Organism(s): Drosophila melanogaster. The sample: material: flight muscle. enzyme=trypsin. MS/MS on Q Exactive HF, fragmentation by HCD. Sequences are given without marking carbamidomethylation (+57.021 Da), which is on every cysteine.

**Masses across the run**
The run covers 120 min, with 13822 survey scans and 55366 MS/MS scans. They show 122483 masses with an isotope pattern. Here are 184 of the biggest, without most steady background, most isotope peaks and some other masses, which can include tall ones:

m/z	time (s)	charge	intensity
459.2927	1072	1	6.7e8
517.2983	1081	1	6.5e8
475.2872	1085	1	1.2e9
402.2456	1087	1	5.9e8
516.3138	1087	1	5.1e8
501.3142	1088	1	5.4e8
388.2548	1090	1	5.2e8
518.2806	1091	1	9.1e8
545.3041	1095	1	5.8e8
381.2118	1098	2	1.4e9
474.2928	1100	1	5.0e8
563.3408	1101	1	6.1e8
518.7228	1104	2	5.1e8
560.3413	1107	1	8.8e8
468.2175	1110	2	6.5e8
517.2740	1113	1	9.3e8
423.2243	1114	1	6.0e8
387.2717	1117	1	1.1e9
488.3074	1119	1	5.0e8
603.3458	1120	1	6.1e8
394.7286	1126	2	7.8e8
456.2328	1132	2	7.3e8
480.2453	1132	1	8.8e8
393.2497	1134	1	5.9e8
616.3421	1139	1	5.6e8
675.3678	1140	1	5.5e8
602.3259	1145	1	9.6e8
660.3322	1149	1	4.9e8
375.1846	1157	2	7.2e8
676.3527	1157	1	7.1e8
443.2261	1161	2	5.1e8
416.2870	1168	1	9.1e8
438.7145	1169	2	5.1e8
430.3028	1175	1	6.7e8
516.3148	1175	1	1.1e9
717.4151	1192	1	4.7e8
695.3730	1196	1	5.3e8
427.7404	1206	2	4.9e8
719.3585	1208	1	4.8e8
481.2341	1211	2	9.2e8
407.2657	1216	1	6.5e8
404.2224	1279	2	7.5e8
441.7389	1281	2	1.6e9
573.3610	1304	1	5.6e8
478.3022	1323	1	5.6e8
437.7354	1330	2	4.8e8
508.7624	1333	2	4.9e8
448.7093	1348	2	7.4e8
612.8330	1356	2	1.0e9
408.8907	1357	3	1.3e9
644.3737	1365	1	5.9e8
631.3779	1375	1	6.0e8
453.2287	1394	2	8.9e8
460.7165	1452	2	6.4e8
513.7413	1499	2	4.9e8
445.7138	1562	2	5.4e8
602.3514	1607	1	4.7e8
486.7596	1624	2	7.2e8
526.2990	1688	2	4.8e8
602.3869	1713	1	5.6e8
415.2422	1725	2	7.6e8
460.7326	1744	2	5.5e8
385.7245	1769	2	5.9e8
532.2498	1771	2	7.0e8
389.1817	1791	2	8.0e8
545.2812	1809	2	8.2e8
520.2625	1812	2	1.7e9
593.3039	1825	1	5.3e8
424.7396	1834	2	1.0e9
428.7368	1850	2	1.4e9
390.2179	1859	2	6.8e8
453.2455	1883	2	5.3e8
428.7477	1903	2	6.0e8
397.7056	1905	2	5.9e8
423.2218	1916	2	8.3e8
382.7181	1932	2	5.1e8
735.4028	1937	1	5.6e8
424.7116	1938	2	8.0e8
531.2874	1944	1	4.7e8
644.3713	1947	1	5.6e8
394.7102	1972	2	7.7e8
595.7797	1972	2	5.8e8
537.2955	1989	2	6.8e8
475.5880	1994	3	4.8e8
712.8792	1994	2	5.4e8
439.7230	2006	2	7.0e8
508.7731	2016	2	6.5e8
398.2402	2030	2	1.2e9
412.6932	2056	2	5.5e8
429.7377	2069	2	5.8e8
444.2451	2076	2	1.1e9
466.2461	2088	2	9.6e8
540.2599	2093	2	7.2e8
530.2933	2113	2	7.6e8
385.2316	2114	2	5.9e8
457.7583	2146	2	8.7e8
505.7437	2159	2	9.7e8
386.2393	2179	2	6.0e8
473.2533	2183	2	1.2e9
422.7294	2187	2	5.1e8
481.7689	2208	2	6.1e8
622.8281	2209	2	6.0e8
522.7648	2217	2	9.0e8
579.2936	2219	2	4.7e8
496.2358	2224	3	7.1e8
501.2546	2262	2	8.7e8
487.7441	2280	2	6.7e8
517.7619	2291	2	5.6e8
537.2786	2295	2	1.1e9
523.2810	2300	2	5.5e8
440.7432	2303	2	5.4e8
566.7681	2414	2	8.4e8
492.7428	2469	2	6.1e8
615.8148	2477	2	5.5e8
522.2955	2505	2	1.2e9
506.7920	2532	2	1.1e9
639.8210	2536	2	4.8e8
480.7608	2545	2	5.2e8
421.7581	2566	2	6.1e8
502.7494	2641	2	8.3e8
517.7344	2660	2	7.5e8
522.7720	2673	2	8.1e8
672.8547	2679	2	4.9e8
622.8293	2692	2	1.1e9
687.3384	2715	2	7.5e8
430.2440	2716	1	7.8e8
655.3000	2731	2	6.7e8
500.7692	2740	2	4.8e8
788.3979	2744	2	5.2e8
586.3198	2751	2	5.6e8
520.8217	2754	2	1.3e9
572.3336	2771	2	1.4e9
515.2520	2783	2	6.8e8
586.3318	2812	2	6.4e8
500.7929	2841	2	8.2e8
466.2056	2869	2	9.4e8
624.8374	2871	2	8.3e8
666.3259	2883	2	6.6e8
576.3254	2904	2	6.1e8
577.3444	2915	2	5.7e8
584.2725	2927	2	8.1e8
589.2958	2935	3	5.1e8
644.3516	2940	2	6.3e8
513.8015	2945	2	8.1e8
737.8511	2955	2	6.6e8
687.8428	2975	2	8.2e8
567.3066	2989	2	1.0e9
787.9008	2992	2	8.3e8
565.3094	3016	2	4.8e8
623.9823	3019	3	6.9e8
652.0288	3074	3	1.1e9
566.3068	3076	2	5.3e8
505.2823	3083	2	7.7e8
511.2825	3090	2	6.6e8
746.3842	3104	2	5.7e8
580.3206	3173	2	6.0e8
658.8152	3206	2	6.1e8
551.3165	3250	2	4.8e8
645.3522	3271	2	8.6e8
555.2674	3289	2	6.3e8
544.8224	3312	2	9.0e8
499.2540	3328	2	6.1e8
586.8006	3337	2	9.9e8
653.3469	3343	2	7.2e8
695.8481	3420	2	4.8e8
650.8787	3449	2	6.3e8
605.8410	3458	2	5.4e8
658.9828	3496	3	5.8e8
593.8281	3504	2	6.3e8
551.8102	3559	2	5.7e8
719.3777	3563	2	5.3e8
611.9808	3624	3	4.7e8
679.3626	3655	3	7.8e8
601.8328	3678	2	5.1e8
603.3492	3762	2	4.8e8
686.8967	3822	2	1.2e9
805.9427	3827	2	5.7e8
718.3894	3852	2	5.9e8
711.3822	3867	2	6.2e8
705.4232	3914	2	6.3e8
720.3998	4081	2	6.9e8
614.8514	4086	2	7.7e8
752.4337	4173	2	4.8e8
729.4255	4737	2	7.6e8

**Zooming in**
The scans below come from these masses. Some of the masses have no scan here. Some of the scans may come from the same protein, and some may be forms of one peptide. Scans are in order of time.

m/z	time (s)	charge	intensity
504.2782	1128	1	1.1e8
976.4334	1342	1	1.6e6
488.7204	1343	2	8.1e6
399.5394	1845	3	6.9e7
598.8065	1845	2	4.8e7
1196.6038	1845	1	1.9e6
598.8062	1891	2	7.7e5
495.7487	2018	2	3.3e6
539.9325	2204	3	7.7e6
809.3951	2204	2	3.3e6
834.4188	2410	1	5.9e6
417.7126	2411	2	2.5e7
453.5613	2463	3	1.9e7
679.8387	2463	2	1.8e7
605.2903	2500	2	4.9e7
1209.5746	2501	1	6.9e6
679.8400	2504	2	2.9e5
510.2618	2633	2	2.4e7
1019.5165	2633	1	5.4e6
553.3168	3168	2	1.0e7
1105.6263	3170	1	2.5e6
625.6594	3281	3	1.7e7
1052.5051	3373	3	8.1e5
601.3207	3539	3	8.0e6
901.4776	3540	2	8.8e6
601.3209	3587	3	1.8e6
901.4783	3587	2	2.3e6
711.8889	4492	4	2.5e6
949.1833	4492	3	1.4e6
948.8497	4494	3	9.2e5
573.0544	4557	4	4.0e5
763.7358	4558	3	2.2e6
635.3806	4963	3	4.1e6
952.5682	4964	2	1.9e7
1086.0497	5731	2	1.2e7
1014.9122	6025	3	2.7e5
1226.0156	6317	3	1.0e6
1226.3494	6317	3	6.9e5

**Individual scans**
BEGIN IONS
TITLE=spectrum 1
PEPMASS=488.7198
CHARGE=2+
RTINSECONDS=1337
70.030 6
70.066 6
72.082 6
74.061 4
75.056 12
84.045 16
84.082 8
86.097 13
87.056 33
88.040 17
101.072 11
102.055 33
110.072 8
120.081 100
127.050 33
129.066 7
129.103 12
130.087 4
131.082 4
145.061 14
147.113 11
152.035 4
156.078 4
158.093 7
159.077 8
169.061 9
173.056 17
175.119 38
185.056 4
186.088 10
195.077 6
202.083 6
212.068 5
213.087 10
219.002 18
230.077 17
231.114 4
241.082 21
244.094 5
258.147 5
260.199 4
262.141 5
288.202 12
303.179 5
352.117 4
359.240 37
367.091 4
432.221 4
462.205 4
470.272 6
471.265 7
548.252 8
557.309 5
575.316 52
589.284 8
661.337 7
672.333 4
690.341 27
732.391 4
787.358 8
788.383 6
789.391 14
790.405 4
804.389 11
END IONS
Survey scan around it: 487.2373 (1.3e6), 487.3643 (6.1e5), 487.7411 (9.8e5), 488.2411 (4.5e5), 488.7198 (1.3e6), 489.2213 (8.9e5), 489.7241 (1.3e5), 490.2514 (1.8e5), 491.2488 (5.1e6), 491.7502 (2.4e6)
Rank 1: GDNDSEALR - 0.99
Peak labels:
mz,ion
84.045,Imm-E-18
86.097,Imm-L/I
87.056,Imm-N
88.040,Imm-D
102.055,Imm-E
145.061,a2
158.093,y1-17
173.056,b2
175.119,y1
288.202,y2
359.240,y3
470.272,y4-18
557.309,y5-18
575.316,y5
672.333,y6-18
690.341,y6
787.358,y7-17
804.389,y7

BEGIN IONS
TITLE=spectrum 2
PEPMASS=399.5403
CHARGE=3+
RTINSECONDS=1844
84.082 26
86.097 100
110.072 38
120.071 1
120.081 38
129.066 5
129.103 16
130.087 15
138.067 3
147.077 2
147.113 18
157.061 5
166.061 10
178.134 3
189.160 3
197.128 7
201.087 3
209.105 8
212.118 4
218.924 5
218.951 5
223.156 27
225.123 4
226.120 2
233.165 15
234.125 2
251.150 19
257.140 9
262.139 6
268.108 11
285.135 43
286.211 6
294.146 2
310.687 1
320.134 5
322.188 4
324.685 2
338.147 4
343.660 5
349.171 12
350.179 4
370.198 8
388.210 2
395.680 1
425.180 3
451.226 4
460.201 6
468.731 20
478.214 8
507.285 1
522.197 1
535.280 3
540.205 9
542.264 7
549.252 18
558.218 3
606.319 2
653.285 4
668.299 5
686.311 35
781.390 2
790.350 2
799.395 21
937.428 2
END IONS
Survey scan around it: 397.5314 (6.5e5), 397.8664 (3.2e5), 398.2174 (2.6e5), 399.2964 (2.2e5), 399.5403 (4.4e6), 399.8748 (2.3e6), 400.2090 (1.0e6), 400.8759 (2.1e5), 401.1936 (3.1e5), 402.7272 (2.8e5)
Rank 1: IFHIHAESDK - 0.99
Peak labels:
mz,ion
84.082,Imm-K-17
86.097,Imm-L/I
110.072,Imm-H
120.081,Imm-F
129.103,y1-18
130.087,y1-17
147.113,y1
201.087,int. AE
209.105,int. HA
223.156,int. HI-28
233.165,a2
251.150,int. HI
257.140,int. FH-28
262.139,y2
285.135,int. FH
320.134,int. HAE-18
322.188,int. IHA
324.685,b5^2+
338.147,int. HAE
343.660,y6^2+
349.171,y3
388.210,int. HIH
425.180,int. HAES
460.201,y4-18
468.731,y8^2+
478.214,y4
535.280,int. FHIH
542.264,y9^2+
549.252,y5
668.299,y6-18
686.311,y6
781.390,y7-18
799.395,y7

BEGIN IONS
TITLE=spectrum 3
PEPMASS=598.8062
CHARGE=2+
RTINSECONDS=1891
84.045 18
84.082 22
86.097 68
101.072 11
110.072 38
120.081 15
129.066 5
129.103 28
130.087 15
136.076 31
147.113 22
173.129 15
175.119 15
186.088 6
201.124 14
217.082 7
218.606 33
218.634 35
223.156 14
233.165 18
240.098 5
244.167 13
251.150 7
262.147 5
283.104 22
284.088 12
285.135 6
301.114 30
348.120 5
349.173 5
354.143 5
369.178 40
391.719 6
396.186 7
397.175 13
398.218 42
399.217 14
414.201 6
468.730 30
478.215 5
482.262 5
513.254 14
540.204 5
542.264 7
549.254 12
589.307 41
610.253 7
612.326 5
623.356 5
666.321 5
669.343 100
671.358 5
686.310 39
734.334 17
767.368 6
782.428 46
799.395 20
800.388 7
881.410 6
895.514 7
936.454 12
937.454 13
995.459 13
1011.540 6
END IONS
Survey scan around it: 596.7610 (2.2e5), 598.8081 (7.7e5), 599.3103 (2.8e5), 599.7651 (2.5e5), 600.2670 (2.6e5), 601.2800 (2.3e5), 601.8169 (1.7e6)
Same neutral mass as scan 2, in a different charge state. Recurring here: that scan's y1, y3, y4, y5, y6, y7, y8^2+ and y9^2+.
Rank 1: IFHIHAESDK - 0.99
Peak labels:
mz,ion
84.045,Imm-E-18
84.082,Imm-K-17
86.097,Imm-L/I
110.072,Imm-H
120.081,Imm-F
129.103,y1-18
130.087,y1-17
147.113,y1
233.165,a2
349.173,y3
398.218,b3
468.730,y8^2+
478.215,y4
542.264,y9^2+
549.254,y5
686.310,y6
799.395,y7
936.454,y8
937.454,y8 isotope

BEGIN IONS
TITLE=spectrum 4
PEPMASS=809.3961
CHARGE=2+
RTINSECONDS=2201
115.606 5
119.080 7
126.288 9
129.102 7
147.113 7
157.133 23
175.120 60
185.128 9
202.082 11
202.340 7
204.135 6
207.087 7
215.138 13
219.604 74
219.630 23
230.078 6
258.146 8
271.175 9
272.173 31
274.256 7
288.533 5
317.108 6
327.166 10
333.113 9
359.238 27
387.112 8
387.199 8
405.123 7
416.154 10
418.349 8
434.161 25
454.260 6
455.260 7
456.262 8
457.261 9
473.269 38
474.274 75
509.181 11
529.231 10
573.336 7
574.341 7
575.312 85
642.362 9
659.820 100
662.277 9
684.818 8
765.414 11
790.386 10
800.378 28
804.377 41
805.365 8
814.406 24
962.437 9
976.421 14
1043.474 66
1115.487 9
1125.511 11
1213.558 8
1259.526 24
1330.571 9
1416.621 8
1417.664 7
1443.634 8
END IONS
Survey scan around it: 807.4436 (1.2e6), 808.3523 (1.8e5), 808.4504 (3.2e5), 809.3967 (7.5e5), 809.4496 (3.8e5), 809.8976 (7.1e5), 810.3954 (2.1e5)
Compared with scan 1, the neutral mass is about 641.35 Da heavier. The peaks in common include that scan's y1, y3, y5 and y7. Moved by the same mass: that scan's b2 to 814.406 (b8 here).
Rank 1: AIDSVRGDNDSEALR - 0.99
Peak labels:
mz,ion
157.133,a2
175.120,y1
185.128,b2
202.082,int. DN-28
230.078,int. DN
271.175,y2-17
317.108,int. NDS
359.238,y3
575.312,y5
642.362,b6
659.820,y12^2+
800.378,prec-18^2+
804.377,y7
814.406,b8
976.421,y9
1043.474,b10
1115.487,y10-17
1259.526,b12
1330.571,b13
1416.621,y13-17

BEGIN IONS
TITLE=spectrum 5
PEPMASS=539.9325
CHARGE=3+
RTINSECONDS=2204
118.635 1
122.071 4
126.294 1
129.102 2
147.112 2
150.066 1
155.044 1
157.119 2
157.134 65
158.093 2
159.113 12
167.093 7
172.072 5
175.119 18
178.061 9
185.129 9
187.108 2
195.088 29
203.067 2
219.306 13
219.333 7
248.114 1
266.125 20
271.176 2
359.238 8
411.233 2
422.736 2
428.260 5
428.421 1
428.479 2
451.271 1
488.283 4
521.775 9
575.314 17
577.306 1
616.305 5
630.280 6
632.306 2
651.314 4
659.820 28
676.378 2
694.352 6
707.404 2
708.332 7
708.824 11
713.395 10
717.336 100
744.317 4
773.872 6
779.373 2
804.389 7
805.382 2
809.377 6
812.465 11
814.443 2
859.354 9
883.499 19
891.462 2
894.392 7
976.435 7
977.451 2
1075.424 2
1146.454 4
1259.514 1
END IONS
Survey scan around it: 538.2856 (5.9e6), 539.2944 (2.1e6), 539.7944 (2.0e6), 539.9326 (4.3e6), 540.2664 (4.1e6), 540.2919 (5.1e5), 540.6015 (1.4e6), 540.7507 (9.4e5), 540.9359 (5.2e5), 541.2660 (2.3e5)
Same neutral mass as scan 4, in a different charge state and at about the same time. Recurring here: scan 4's b2, y1, y3, y5, y7, y9 and y12^2+.
Rank 1: AIDSVRGDNDSEALR - 0.99
Peak labels:
mz,ion
157.134,a2
158.093,y1-17
159.113,int. SV-28
175.119,y1
185.129,b2
187.108,int. SV
203.067,int. DS
271.176,y2-17
359.238,y3
488.283,y4
575.314,y5
616.305,y11^2+
630.280,b12^2+
651.314,y12-17^2+
659.820,y12^2+
708.332,y13-18^2+
708.824,y13-17^2+
717.336,y13^2+
773.872,y14^2+
804.389,y7
976.435,y9

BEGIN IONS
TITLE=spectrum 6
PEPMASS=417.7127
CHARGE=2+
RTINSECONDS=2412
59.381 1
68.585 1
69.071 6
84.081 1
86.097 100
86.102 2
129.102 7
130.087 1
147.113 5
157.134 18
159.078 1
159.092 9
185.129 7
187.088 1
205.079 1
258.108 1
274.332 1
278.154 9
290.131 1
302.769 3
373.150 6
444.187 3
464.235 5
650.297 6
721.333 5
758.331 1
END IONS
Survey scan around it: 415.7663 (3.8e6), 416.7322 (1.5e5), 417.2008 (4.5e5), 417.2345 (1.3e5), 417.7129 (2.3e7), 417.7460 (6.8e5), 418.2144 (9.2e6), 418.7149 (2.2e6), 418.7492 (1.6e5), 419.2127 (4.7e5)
Rank 1: IAGEWMK - 0.99
Peak labels:
mz,ion
84.081,Imm-K-17
86.097,Imm-L/I
129.102,y1-18
130.087,y1-17
147.113,y1
157.134,a2
159.092,Imm-W
185.129,b2
258.108,int. AGE
278.154,y2
373.150,int. GEW
444.187,int. AGEW
464.235,y3
650.297,y5
721.333,y6

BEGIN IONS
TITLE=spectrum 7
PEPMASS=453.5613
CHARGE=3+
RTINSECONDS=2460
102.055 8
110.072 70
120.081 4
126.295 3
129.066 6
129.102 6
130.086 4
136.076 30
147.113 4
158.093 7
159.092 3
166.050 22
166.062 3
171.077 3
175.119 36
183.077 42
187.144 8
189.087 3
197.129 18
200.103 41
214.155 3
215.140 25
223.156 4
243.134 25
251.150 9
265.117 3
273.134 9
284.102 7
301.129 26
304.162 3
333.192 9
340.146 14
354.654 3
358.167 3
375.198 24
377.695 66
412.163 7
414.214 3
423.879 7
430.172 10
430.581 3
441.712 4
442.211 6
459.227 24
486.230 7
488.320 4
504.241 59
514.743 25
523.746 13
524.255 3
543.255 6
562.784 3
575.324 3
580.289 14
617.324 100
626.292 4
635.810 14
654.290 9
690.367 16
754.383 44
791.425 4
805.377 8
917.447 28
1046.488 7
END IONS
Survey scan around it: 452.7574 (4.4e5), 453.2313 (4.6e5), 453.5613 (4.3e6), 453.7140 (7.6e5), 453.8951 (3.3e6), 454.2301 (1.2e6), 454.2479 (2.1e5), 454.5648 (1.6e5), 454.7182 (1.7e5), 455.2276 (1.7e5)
Rank 1: AQLEYHLEAER - 0.99
Peak labels:
mz,ion
102.055,Imm-E
110.072,Imm-H
136.076,Imm-Y
158.093,y1-17
175.119,y1
183.077,b2-17
200.103,b2
215.140,int. LE-28
223.156,int. HL-28
243.134,int. LE
251.150,int. HL
273.134,int. YH-28
301.129,int. YH
304.162,y2
375.198,y3
377.695,y6^2+
412.163,int. EYH-18
414.214,int. YHL
430.172,int. EYH
459.227,y7^2+
486.230,y4-18
504.241,y4
514.743,y8-18^2+
523.746,y8^2+
543.255,int. LEYH
580.289,y9^2+
617.324,y5
635.810,y10-17^2+
754.383,y6
917.447,y7
1046.488,y8

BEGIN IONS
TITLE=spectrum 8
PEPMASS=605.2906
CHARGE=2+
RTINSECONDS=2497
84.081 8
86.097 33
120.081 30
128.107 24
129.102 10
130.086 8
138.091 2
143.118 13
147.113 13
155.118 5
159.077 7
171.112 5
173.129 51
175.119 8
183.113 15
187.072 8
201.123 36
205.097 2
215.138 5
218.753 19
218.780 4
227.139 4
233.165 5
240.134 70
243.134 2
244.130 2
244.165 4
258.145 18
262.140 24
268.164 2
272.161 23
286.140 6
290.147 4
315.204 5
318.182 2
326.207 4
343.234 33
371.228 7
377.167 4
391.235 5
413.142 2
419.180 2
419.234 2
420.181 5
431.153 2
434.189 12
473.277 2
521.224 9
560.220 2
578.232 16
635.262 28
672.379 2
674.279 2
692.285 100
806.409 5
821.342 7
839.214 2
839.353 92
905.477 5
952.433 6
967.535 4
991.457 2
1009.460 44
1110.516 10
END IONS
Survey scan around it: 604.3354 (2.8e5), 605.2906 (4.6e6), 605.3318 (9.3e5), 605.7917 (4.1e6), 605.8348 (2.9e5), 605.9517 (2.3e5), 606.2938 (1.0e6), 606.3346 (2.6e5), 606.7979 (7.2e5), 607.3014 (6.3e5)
Rank 1: VTGLFGGGSGDDK - 0.99
Peak labels:
mz,ion
84.081,Imm-K-17
86.097,Imm-L/I
120.081,Imm-F
129.102,y1-18
130.086,y1-17
143.118,int. GL-28
147.113,y1
159.077,int. TG
171.112,int. GL
173.129,a2
183.113,b2-18
201.123,b2
205.097,int. FG
240.134,b3-18
244.130,y2-18
258.145,b3
262.140,y2
272.161,int. TGL
318.182,int. GLF
343.234,a4
371.228,b4
377.167,y3
420.181,y9^2+
434.189,y4
521.224,y5
635.262,y7
674.279,y8-18
692.285,y8
821.342,y9-18
839.353,y9
952.433,y10
991.457,y11-18
1009.460,y11
1110.516,y12

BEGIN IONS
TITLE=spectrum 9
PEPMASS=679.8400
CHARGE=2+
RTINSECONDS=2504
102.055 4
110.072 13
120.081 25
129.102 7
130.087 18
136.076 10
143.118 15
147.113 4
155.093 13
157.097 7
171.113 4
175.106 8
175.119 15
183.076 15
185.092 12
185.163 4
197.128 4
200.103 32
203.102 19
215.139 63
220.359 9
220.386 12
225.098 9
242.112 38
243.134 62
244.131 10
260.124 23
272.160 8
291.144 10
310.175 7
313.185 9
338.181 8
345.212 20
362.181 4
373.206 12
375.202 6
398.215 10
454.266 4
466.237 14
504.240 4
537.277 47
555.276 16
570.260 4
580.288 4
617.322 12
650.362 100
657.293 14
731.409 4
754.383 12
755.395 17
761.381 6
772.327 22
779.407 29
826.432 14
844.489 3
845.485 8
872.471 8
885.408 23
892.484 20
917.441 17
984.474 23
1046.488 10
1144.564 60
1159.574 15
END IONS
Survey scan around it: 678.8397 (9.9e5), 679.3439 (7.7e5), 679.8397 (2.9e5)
Same neutral mass as scan 7, in a different charge state. Shared peaks include scan 7's y1, y3, y4, y5, y6, y7, y8 and y9^2+.
Rank 1: AQLEYHLEAER - 0.99
Peak labels:
mz,ion
102.055,Imm-E
110.072,Imm-H
136.076,Imm-Y
175.119,y1
183.076,b2-17
200.103,b2
313.185,b3
375.202,y3
504.240,y4
580.288,y9^2+
617.322,y5
754.383,y6
917.441,y7
984.474,b8
1046.488,y8
1159.574,y9

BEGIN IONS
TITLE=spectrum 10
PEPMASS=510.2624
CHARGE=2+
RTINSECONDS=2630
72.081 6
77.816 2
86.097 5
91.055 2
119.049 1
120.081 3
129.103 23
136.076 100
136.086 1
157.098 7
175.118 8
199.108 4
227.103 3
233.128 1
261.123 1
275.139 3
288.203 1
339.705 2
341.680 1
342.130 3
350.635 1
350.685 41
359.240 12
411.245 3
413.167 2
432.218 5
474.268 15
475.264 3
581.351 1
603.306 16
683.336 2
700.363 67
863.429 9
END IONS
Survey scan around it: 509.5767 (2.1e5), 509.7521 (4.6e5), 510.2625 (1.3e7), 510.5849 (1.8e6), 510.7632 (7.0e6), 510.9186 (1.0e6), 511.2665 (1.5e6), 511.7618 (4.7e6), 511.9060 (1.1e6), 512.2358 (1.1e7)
Rank 1: GVYPEDALR - 0.99
Peak labels:
mz,ion
72.081,Imm-V
86.097,Imm-L/I
129.103,a2
136.076,Imm-Y
157.098,b2
175.118,y1
199.108,int. PE-28
227.103,int. PE
233.128,int. YP-28
261.123,int. YP
288.203,y2
341.680,y6-18^2+
342.130,int. PED
350.685,y6^2+
359.240,y3
413.167,int. PEDA
432.218,y7^2+
474.268,y4
603.306,y5
683.336,y6-17
700.363,y6
863.429,y7

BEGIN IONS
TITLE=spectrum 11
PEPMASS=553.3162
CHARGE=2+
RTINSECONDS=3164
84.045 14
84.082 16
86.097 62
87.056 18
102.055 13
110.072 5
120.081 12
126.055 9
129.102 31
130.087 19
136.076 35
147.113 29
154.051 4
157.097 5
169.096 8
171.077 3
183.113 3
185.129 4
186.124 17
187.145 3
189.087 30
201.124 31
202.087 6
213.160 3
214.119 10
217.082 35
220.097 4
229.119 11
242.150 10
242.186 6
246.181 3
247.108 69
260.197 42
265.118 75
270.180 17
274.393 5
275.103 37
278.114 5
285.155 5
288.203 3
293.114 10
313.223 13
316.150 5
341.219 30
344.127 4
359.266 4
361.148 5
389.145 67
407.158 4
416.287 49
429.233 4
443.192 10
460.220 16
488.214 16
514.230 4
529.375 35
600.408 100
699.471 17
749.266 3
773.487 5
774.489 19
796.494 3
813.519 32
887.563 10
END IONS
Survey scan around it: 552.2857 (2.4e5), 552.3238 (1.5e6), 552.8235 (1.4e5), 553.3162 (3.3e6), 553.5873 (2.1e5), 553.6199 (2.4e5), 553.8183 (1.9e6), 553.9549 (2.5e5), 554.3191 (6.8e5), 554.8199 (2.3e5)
Rank 1: EYNVAIGVLK - 0.99
Peak labels:
mz,ion
84.045,Imm-E-18
84.082,Imm-K-17
86.097,Imm-L/I
87.056,Imm-N
102.055,a1
129.102,y1-18
130.087,y1-17
136.076,Imm-Y
147.113,y1
157.097,int. GV
185.129,int. AI
186.124,int. NV-28
213.160,int. VL
214.119,int. NV
242.150,int. AIG
242.186,y2-18
260.197,y2
265.118,a2
270.180,int. IGV
275.103,b2-18
278.114,int. YN
285.155,int. NVA
293.114,b2
341.219,int. VAIG
359.266,y3
389.145,b3-18
407.158,b3
416.287,y4
488.214,b4-18
529.375,y5
600.408,y6
699.471,y7
796.494,y8-17
813.519,y8

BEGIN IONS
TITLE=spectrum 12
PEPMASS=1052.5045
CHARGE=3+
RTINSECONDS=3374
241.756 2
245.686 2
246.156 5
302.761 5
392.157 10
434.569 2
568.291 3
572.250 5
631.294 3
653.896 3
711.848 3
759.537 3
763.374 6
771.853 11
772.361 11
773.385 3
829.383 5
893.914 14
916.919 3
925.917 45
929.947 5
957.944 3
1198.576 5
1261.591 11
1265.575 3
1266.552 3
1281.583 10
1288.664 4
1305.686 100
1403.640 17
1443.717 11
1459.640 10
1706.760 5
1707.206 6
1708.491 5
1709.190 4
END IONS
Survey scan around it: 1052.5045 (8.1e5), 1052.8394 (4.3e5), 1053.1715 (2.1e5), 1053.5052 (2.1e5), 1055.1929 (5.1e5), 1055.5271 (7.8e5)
Rank 1: none found

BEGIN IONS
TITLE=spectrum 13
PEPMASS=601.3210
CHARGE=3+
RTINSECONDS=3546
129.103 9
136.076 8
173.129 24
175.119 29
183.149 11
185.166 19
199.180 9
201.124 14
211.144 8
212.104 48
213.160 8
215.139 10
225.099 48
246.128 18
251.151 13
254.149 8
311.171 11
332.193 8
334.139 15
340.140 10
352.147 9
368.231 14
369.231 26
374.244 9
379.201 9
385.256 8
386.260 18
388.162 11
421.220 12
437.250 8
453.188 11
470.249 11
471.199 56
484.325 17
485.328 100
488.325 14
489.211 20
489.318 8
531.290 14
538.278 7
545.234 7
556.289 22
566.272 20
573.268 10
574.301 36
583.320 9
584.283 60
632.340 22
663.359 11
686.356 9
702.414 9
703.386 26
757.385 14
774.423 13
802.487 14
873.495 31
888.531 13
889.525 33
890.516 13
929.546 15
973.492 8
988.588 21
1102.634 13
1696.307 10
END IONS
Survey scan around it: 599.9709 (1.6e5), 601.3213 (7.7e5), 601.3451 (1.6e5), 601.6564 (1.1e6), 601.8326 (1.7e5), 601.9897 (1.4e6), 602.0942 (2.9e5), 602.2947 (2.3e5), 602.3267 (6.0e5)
Rank 1: IVACEIALSAAATAQNAK - 0.90
Peak labels:
mz,ion
129.103,y1-18
185.166,a2
201.124,y2-17
213.160,b2
332.193,y3
379.201,y8-17^2+
531.290,y5
573.268,b5
632.340,y6
686.356,b6
703.386,y7
757.385,b7
774.423,y8

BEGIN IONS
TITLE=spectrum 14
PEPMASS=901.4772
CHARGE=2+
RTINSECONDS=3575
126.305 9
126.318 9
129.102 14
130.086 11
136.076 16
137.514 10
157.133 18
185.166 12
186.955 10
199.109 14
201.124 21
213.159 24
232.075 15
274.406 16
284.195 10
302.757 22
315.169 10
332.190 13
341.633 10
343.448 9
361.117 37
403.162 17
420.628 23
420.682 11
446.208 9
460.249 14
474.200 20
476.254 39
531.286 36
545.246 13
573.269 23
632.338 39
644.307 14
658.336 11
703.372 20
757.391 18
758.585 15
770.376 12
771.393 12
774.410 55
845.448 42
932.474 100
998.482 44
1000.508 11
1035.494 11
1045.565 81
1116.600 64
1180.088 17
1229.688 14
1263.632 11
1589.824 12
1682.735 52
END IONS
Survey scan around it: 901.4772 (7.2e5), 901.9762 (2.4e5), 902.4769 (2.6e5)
The same neutral mass as scan 13, at another charge and at about the same time. Recurring here: scan 13's b2, b5, b7, y3, y5, y6, y7 and y8.
Rank 1: IVACEIALSAAATAQNAK - 0.99
Peak labels:
mz,ion
129.102,y1-18
130.086,y1-17
185.166,a2
201.124,y2-17
213.159,b2
232.075,int. AC
284.195,b3
315.169,y3-17
332.190,y3
361.117,int. ACE
403.162,int. CEI
460.249,y4
474.200,int. ACEI
531.286,y5
573.269,b5
632.338,y6
703.372,y7
757.391,b7
774.410,y8
845.448,y9
932.474,y10
1045.565,y11
1116.600,y12
1229.688,y13

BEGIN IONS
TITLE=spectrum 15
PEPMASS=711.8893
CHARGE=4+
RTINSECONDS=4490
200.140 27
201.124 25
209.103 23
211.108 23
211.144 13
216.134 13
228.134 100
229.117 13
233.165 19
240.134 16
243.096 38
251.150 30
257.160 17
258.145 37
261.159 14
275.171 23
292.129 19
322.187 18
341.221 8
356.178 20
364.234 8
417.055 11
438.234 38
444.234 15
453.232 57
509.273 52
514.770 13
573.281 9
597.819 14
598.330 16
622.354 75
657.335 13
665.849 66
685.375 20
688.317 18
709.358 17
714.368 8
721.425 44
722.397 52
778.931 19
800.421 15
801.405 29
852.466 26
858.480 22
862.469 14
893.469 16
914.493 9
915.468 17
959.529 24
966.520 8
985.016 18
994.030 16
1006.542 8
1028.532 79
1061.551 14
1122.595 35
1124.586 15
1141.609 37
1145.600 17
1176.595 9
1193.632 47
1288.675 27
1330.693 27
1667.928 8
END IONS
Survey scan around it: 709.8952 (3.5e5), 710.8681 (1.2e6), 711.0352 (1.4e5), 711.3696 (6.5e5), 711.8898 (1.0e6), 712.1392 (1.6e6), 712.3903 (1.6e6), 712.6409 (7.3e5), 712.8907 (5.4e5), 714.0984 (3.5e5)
Rank 1: LNLSKEDLDLFILHAYTHVLAYQK - 0.99
Peak labels:
mz,ion
200.140,a2
201.124,int. LS
209.103,int. HA
211.108,b2-17
216.134,int. SK
228.134,b2
229.117,int. DL
233.165,int. LF-28
251.150,int. LH
257.160,y2-18
258.145,y2-17
261.159,int. LF
275.171,y2
292.129,int. YQ
322.187,int. LHA
341.221,b3
364.234,int. ILH
438.234,y3
444.234,y11^3+
509.273,y4
514.770,b9^2+
622.354,y5
657.335,y11-17^2+
665.849,y11^2+
721.425,y6
722.397,y12^2+
778.931,y13^2+
800.421,b7
852.466,y14^2+
858.480,y7
959.529,y8
966.520,y16^2+
985.016,b17-18^2+
994.030,b17^2+
1028.532,b9
1122.595,y9
1124.586,b10-17
1141.609,b10
1176.595,y10-17
1193.632,y10
1288.675,b11
1330.693,y11

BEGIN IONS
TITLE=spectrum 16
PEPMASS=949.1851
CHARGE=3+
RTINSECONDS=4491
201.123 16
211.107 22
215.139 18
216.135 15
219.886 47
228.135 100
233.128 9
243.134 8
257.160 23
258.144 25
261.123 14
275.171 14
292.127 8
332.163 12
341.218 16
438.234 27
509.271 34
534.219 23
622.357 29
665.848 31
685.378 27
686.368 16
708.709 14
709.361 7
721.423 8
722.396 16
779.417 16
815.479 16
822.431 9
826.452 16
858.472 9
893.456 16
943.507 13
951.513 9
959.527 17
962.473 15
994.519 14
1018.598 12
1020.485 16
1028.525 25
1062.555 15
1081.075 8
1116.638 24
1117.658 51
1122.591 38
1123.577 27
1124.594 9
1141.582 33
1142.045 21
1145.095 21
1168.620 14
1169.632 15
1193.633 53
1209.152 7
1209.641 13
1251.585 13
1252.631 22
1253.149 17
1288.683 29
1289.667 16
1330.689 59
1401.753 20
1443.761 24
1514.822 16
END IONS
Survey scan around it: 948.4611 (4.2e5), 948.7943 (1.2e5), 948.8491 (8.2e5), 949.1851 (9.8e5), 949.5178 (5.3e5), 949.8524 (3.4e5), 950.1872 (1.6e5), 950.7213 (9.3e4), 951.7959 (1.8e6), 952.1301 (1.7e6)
Rank 1: LNLSKEDLDLFILHAYTHVLAYQK via the M+1 peak - 0.99
Peak labels:
mz,ion
201.123,int. LS
211.107,b2-17
216.135,int. SK
228.135,b2
257.160,y2-18
258.144,y2-17
275.171,y2
292.127,int. YQ
341.218,b3
438.234,y3
509.271,y4
622.357,y5
665.848,y11^2+
685.378,b6
721.423,y6
722.396,y12^2+
826.452,b14^2+
858.472,y7
943.507,b16^2+
959.527,y8
1028.525,b9
1062.555,b18^2+
1122.591,y9
1124.594,b10-17
1145.095,y19^2+
1168.620,b20^2+
1193.633,y10
1209.152,y20^2+
1288.683,b11
1330.689,y11
1401.753,b12
1443.761,y12
1514.822,b13

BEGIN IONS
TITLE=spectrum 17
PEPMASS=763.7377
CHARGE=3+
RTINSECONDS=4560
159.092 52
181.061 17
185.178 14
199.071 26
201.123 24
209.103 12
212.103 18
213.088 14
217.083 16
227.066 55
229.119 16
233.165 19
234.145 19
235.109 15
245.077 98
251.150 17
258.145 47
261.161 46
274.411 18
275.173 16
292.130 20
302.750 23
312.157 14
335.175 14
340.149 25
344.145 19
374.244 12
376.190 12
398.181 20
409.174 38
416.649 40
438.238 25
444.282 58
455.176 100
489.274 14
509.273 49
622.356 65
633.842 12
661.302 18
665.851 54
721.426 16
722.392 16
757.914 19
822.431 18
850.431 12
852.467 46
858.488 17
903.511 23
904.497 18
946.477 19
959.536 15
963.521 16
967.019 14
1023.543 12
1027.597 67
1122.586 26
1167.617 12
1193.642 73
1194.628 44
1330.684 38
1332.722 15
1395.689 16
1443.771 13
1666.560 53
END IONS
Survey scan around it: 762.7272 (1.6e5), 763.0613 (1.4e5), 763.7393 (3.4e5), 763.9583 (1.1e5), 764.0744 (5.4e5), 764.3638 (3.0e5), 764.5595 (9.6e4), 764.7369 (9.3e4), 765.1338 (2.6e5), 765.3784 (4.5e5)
Against scan 15, the neutral mass is about 555.34 Da lighter. Shared peaks include scan 15's y5, y6, y7, y8, y9, y10, y12^2+ and y14^2+. Moved by the same mass: that scan's b7 to 245.077 (b2 here).
Rank 1: EDLDLFILHAYTHVLAYQK - 0.99
Peak labels:
mz,ion
201.123,int. DL-28
209.103,int. HA
217.083,a2
227.066,b2-18
229.119,int. DL
233.165,int. LF-28
235.109,int. AY
245.077,b2
251.150,int. LH
258.145,y2-17
261.161,int. LF
275.173,y2
292.130,int. YQ
340.149,b3-18
344.145,int. DLD
374.244,int. LFI
376.190,int. DLF
438.238,y3
455.176,b4-18
489.274,int. LDLF
509.273,y4
622.356,y5
665.851,b11^2+
721.426,y6
722.392,y12^2+
852.467,y14^2+
858.488,y7
959.536,y8
1122.586,y9
1167.617,b10
1193.642,y10
1330.684,b11
1443.771,y12

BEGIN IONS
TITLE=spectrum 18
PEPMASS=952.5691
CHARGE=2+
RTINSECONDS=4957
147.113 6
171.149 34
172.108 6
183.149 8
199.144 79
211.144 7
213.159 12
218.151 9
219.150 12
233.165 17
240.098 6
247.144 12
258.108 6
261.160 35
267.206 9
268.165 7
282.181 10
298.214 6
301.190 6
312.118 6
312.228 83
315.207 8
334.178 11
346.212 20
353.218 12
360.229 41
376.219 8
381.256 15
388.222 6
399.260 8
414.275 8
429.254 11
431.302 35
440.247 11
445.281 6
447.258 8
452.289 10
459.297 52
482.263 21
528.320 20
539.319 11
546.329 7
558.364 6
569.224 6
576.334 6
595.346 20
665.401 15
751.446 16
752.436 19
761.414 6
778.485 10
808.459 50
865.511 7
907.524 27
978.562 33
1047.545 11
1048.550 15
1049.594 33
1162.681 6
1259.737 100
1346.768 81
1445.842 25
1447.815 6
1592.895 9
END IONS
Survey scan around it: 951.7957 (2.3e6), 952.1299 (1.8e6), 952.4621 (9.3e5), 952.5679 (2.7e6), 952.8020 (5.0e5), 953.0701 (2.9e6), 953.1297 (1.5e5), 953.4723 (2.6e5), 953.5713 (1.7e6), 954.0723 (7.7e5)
Rank 1: VVLFVSPLAAVGGVITYAK - 0.99
Peak labels:
mz,ion
147.113,y1
171.149,a2
183.149,int. PL-28
199.144,b2
211.144,int. PL
213.159,int. VL
218.151,y2
219.150,int. FV-28
233.165,int. LF-28
247.144,int. FV
261.160,int. LF
282.181,int. PLA
312.228,b3
334.178,int. FVS
353.218,int. PLAA
360.229,int. VLF
431.302,a4
447.258,int. LFVS
452.289,int. PLAAV
459.297,b4
482.263,y4
558.364,b5
595.346,y5
751.446,y7
808.459,y8
907.524,y9
978.562,y10
1049.594,y11
1162.681,y12
1259.737,y13
1346.768,y14
1445.842,y15
1592.895,y16
Probable co-eluting peptide: QAEQELADAHEQLNEVSAQNASISAAK (3+, m/z 951.46): y4 376.219, y6 576.334, y8 761.414, y11 1047.545

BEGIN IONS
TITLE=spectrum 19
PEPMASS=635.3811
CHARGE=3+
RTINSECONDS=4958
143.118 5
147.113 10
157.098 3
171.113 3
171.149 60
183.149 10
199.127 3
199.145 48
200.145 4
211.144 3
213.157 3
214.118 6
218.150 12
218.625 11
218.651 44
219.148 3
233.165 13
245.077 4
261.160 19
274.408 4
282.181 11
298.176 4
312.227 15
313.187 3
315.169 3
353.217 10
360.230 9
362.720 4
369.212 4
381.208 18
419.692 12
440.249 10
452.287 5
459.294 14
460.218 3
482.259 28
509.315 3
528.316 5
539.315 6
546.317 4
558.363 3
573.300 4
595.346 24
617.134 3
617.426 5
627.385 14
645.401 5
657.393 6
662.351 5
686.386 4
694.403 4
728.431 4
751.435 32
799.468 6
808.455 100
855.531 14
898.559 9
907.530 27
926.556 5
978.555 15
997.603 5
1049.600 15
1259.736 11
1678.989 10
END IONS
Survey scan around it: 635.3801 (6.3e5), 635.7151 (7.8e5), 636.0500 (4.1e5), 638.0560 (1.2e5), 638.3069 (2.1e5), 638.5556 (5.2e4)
The same neutral mass as scan 18, in a different charge state and at about the same time. The peaks in common include that scan's y4, y5, y7, y8, y9, y10, y11 and y13.
Rank 1: VVLFVSPLAAVGGVITYAK - 0.99
Peak labels:
mz,ion
143.118,int. AV-28
147.113,y1
157.098,int. VG
171.113,int. AV
171.149,a2
183.149,int. PL-28
199.145,b2
211.144,int. PL
213.157,int. VL
214.118,int. VGG
218.150,y2
233.165,int. LF-28
261.160,int. LF
282.181,int. PLA
298.176,y5^2+
312.227,b3
313.187,int. VGGV
353.217,int. PLAA
360.230,int. VLF
369.212,int. SPLA
381.208,y3
452.287,int. PLAAV
459.294,b4
482.259,y4
558.363,b5
595.346,y5
627.385,b6-18
645.401,b6
694.403,y6
751.435,y7
808.455,y8
855.531,b8
907.530,y9
926.556,b9
978.555,y10
997.603,b10
1049.600,y11
1259.736,y13

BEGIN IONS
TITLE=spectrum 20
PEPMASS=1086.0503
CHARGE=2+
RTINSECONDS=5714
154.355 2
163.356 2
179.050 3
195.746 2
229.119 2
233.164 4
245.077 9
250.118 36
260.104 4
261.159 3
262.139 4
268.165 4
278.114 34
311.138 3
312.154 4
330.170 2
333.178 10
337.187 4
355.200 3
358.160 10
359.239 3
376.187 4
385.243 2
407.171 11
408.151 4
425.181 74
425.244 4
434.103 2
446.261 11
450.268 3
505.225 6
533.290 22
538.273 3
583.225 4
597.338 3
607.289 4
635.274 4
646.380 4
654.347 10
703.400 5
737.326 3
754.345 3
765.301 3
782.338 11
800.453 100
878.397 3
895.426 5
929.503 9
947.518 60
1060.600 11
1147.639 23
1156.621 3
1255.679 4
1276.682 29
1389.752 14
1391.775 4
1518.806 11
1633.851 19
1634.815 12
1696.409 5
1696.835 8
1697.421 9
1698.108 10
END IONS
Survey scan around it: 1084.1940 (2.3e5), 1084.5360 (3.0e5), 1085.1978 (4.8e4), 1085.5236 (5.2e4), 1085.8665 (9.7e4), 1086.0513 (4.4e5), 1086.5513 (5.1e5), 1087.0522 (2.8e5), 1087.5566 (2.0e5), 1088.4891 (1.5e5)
Rank 1: NYFIDEIESIFPGLSLADK - 0.99
Peak labels:
mz,ion
229.119,int. ID
233.164,int. FI-28
245.077,int. DE
250.118,a2
260.104,b2-18
261.159,int. FI
262.139,y2
268.165,int. PGL
278.114,b2
311.138,int. YF
333.178,y3
355.200,int. PGLS
358.160,int. IDE
376.187,int. FID
385.243,int. LSLA
407.171,b3-18
408.151,b3-17
425.181,b3
446.261,y4
533.290,y5
538.273,b4
635.274,b5-18
646.380,y6
703.400,y7
754.345,a6
765.301,b6-17
782.338,b6
800.453,y8
878.397,b7-17
895.426,b7
929.503,y9-18
947.518,y9
1060.600,y10
1147.639,y11
1276.682,y12
1389.752,y13
1518.806,y14
1633.851,y15

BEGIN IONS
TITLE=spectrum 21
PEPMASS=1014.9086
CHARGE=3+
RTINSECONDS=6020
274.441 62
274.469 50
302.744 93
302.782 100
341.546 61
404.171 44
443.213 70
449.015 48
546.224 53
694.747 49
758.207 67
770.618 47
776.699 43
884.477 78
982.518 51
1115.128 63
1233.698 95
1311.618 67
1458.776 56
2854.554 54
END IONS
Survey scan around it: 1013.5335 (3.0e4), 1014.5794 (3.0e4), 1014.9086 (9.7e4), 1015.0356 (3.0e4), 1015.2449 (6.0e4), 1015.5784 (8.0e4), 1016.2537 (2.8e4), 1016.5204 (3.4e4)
Rank 1: DVVELEKAIELSAQLAVKEYNVAIGVLK via the M+1 peak - 0.55 / DVVELEKAIELSAQLAVKEYN[+0.9840]VAIGVLK - 0.05
Deamidation and a 13C precursor both add about 1 Da.
Peak labels under the best match:
mz,ion
443.213,b4
884.477,b8
1115.128,y21^2+
1233.698,y11

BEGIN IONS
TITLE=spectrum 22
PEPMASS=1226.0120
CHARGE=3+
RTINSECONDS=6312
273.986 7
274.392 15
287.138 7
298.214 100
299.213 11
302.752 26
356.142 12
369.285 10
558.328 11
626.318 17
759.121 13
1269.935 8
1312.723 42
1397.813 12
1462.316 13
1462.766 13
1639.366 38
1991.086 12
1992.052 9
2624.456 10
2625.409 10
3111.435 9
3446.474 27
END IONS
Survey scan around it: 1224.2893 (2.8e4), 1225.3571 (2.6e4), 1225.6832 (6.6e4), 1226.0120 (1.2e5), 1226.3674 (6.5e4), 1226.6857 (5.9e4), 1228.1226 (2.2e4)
Rank 1: LALVPEEGAGLPIYFLSYLQSLFILRPDNPISK via the M+2 peak - 0.60
Peak labels:
mz,ion
298.214,b3
558.328,y5
1312.723,y22^2+
1639.366,y29^2+
1991.086,y17
2624.456,y22

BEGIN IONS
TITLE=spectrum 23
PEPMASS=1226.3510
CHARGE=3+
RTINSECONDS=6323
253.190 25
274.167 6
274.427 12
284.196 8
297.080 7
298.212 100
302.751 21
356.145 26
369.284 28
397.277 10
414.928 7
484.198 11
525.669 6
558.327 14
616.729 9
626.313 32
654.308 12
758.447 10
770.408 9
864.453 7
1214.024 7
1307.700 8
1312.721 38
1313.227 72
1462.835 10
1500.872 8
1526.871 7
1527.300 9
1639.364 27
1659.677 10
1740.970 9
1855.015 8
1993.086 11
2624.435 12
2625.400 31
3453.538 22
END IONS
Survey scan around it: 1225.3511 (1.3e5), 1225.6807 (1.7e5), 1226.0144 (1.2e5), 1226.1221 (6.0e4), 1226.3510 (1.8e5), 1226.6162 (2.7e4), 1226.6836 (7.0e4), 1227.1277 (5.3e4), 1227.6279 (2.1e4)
Rank 1: LALVPEEGAGLPIYFLSYLQSLFILRPDNPISK via the M+3 peak - 0.60
Peak labels:
mz,ion
284.196,int. ALV
298.212,b3
356.145,int. PEE
369.284,a4
397.277,b4
484.198,int. PEEGA
558.327,y5
770.408,y7
1312.721,y22^2+
1313.227,y22^2+ isotope
1639.364,y29^2+
1740.970,y15
2624.435,y22

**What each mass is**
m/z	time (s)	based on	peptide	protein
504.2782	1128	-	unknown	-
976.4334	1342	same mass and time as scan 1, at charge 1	GDNDSEALR	Mitofilin
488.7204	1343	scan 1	GDNDSEALR	Mitofilin
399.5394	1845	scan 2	IFHIHAESDK	Mitofilin
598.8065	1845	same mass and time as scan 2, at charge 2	IFHIHAESDK	Mitofilin
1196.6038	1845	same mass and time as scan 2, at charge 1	IFHIHAESDK	Mitofilin
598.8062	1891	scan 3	IFHIHAESDK	Mitofilin
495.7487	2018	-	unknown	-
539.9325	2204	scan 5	AIDSVRGDNDSEALR	Mitofilin
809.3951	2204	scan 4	AIDSVRGDNDSEALR	Mitofilin
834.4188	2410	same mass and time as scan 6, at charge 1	IAGEWMK	Mitofilin
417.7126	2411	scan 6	IAGEWMK	Mitofilin
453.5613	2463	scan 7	AQLEYHLEAER	Mitofilin
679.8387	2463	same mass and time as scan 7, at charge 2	AQLEYHLEAER	Mitofilin
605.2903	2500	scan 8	VTGLFGGGSGDDK	Mitofilin
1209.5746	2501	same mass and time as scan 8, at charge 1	VTGLFGGGSGDDK	Mitofilin
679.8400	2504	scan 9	AQLEYHLEAER	Mitofilin
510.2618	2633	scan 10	GVYPEDALR	Mitofilin
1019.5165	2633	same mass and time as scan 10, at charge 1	GVYPEDALR	Mitofilin
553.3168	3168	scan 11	EYNVAIGVLK	Mitofilin
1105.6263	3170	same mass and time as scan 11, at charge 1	EYNVAIGVLK	Mitofilin
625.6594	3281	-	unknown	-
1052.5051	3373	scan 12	unknown	-
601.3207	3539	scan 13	IVACEIALSAAATAQNAK	Mitofilin
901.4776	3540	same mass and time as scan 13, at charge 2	IVACEIALSAAATAQNAK	Mitofilin
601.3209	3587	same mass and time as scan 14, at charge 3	IVACEIALSAAATAQNAK	Mitofilin
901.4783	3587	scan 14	IVACEIALSAAATAQNAK	Mitofilin
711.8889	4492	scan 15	LNLSKEDLDLFILHAYTHVLAYQK	Mitofilin
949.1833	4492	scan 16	LNLSKEDLDLFILHAYTHVLAYQK via the M+1 peak	Mitofilin
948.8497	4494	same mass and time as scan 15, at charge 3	LNLSKEDLDLFILHAYTHVLAYQK	Mitofilin
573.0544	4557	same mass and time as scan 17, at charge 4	EDLDLFILHAYTHVLAYQK	Mitofilin
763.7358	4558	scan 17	EDLDLFILHAYTHVLAYQK	Mitofilin
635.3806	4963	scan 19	VVLFVSPLAAVGGVITYAK	Mitofilin
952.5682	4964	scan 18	VVLFVSPLAAVGGVITYAK	Mitofilin
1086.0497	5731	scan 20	NYFIDEIESIFPGLSLADK	Mitofilin
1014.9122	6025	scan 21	DVVELEKAIELSAQLAVKEYNVAIGVLK via the M+1 peak (uncertain)	Mitofilin, if the peptide is right
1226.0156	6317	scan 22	LALVPEEGAGLPIYFLSYLQSLFILRPDNPISK via the M+2 peak (uncertain)	Mitofilin, if the peptide is right
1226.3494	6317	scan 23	LALVPEEGAGLPIYFLSYLQSLFILRPDNPISK via the M+3 peak (uncertain)	Mitofilin, if the peptide is right

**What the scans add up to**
- Scans 1, 2, 3, 4, 5, 6, 7, 8, 9, 10, 11, 13, 14, 15, 16, 17, 18, 19 and 20: 13 peptides of MICOS complex subunit Mic60 (Mitofilin, P91928). These scans cover residues 74-92, 154-166, 240-249, 299-316, 361-379, 381-404, 420-445, 456-465, 605-613 and 706-712 of its 739 residues. Scans 21, 22 and 23 may belong here too.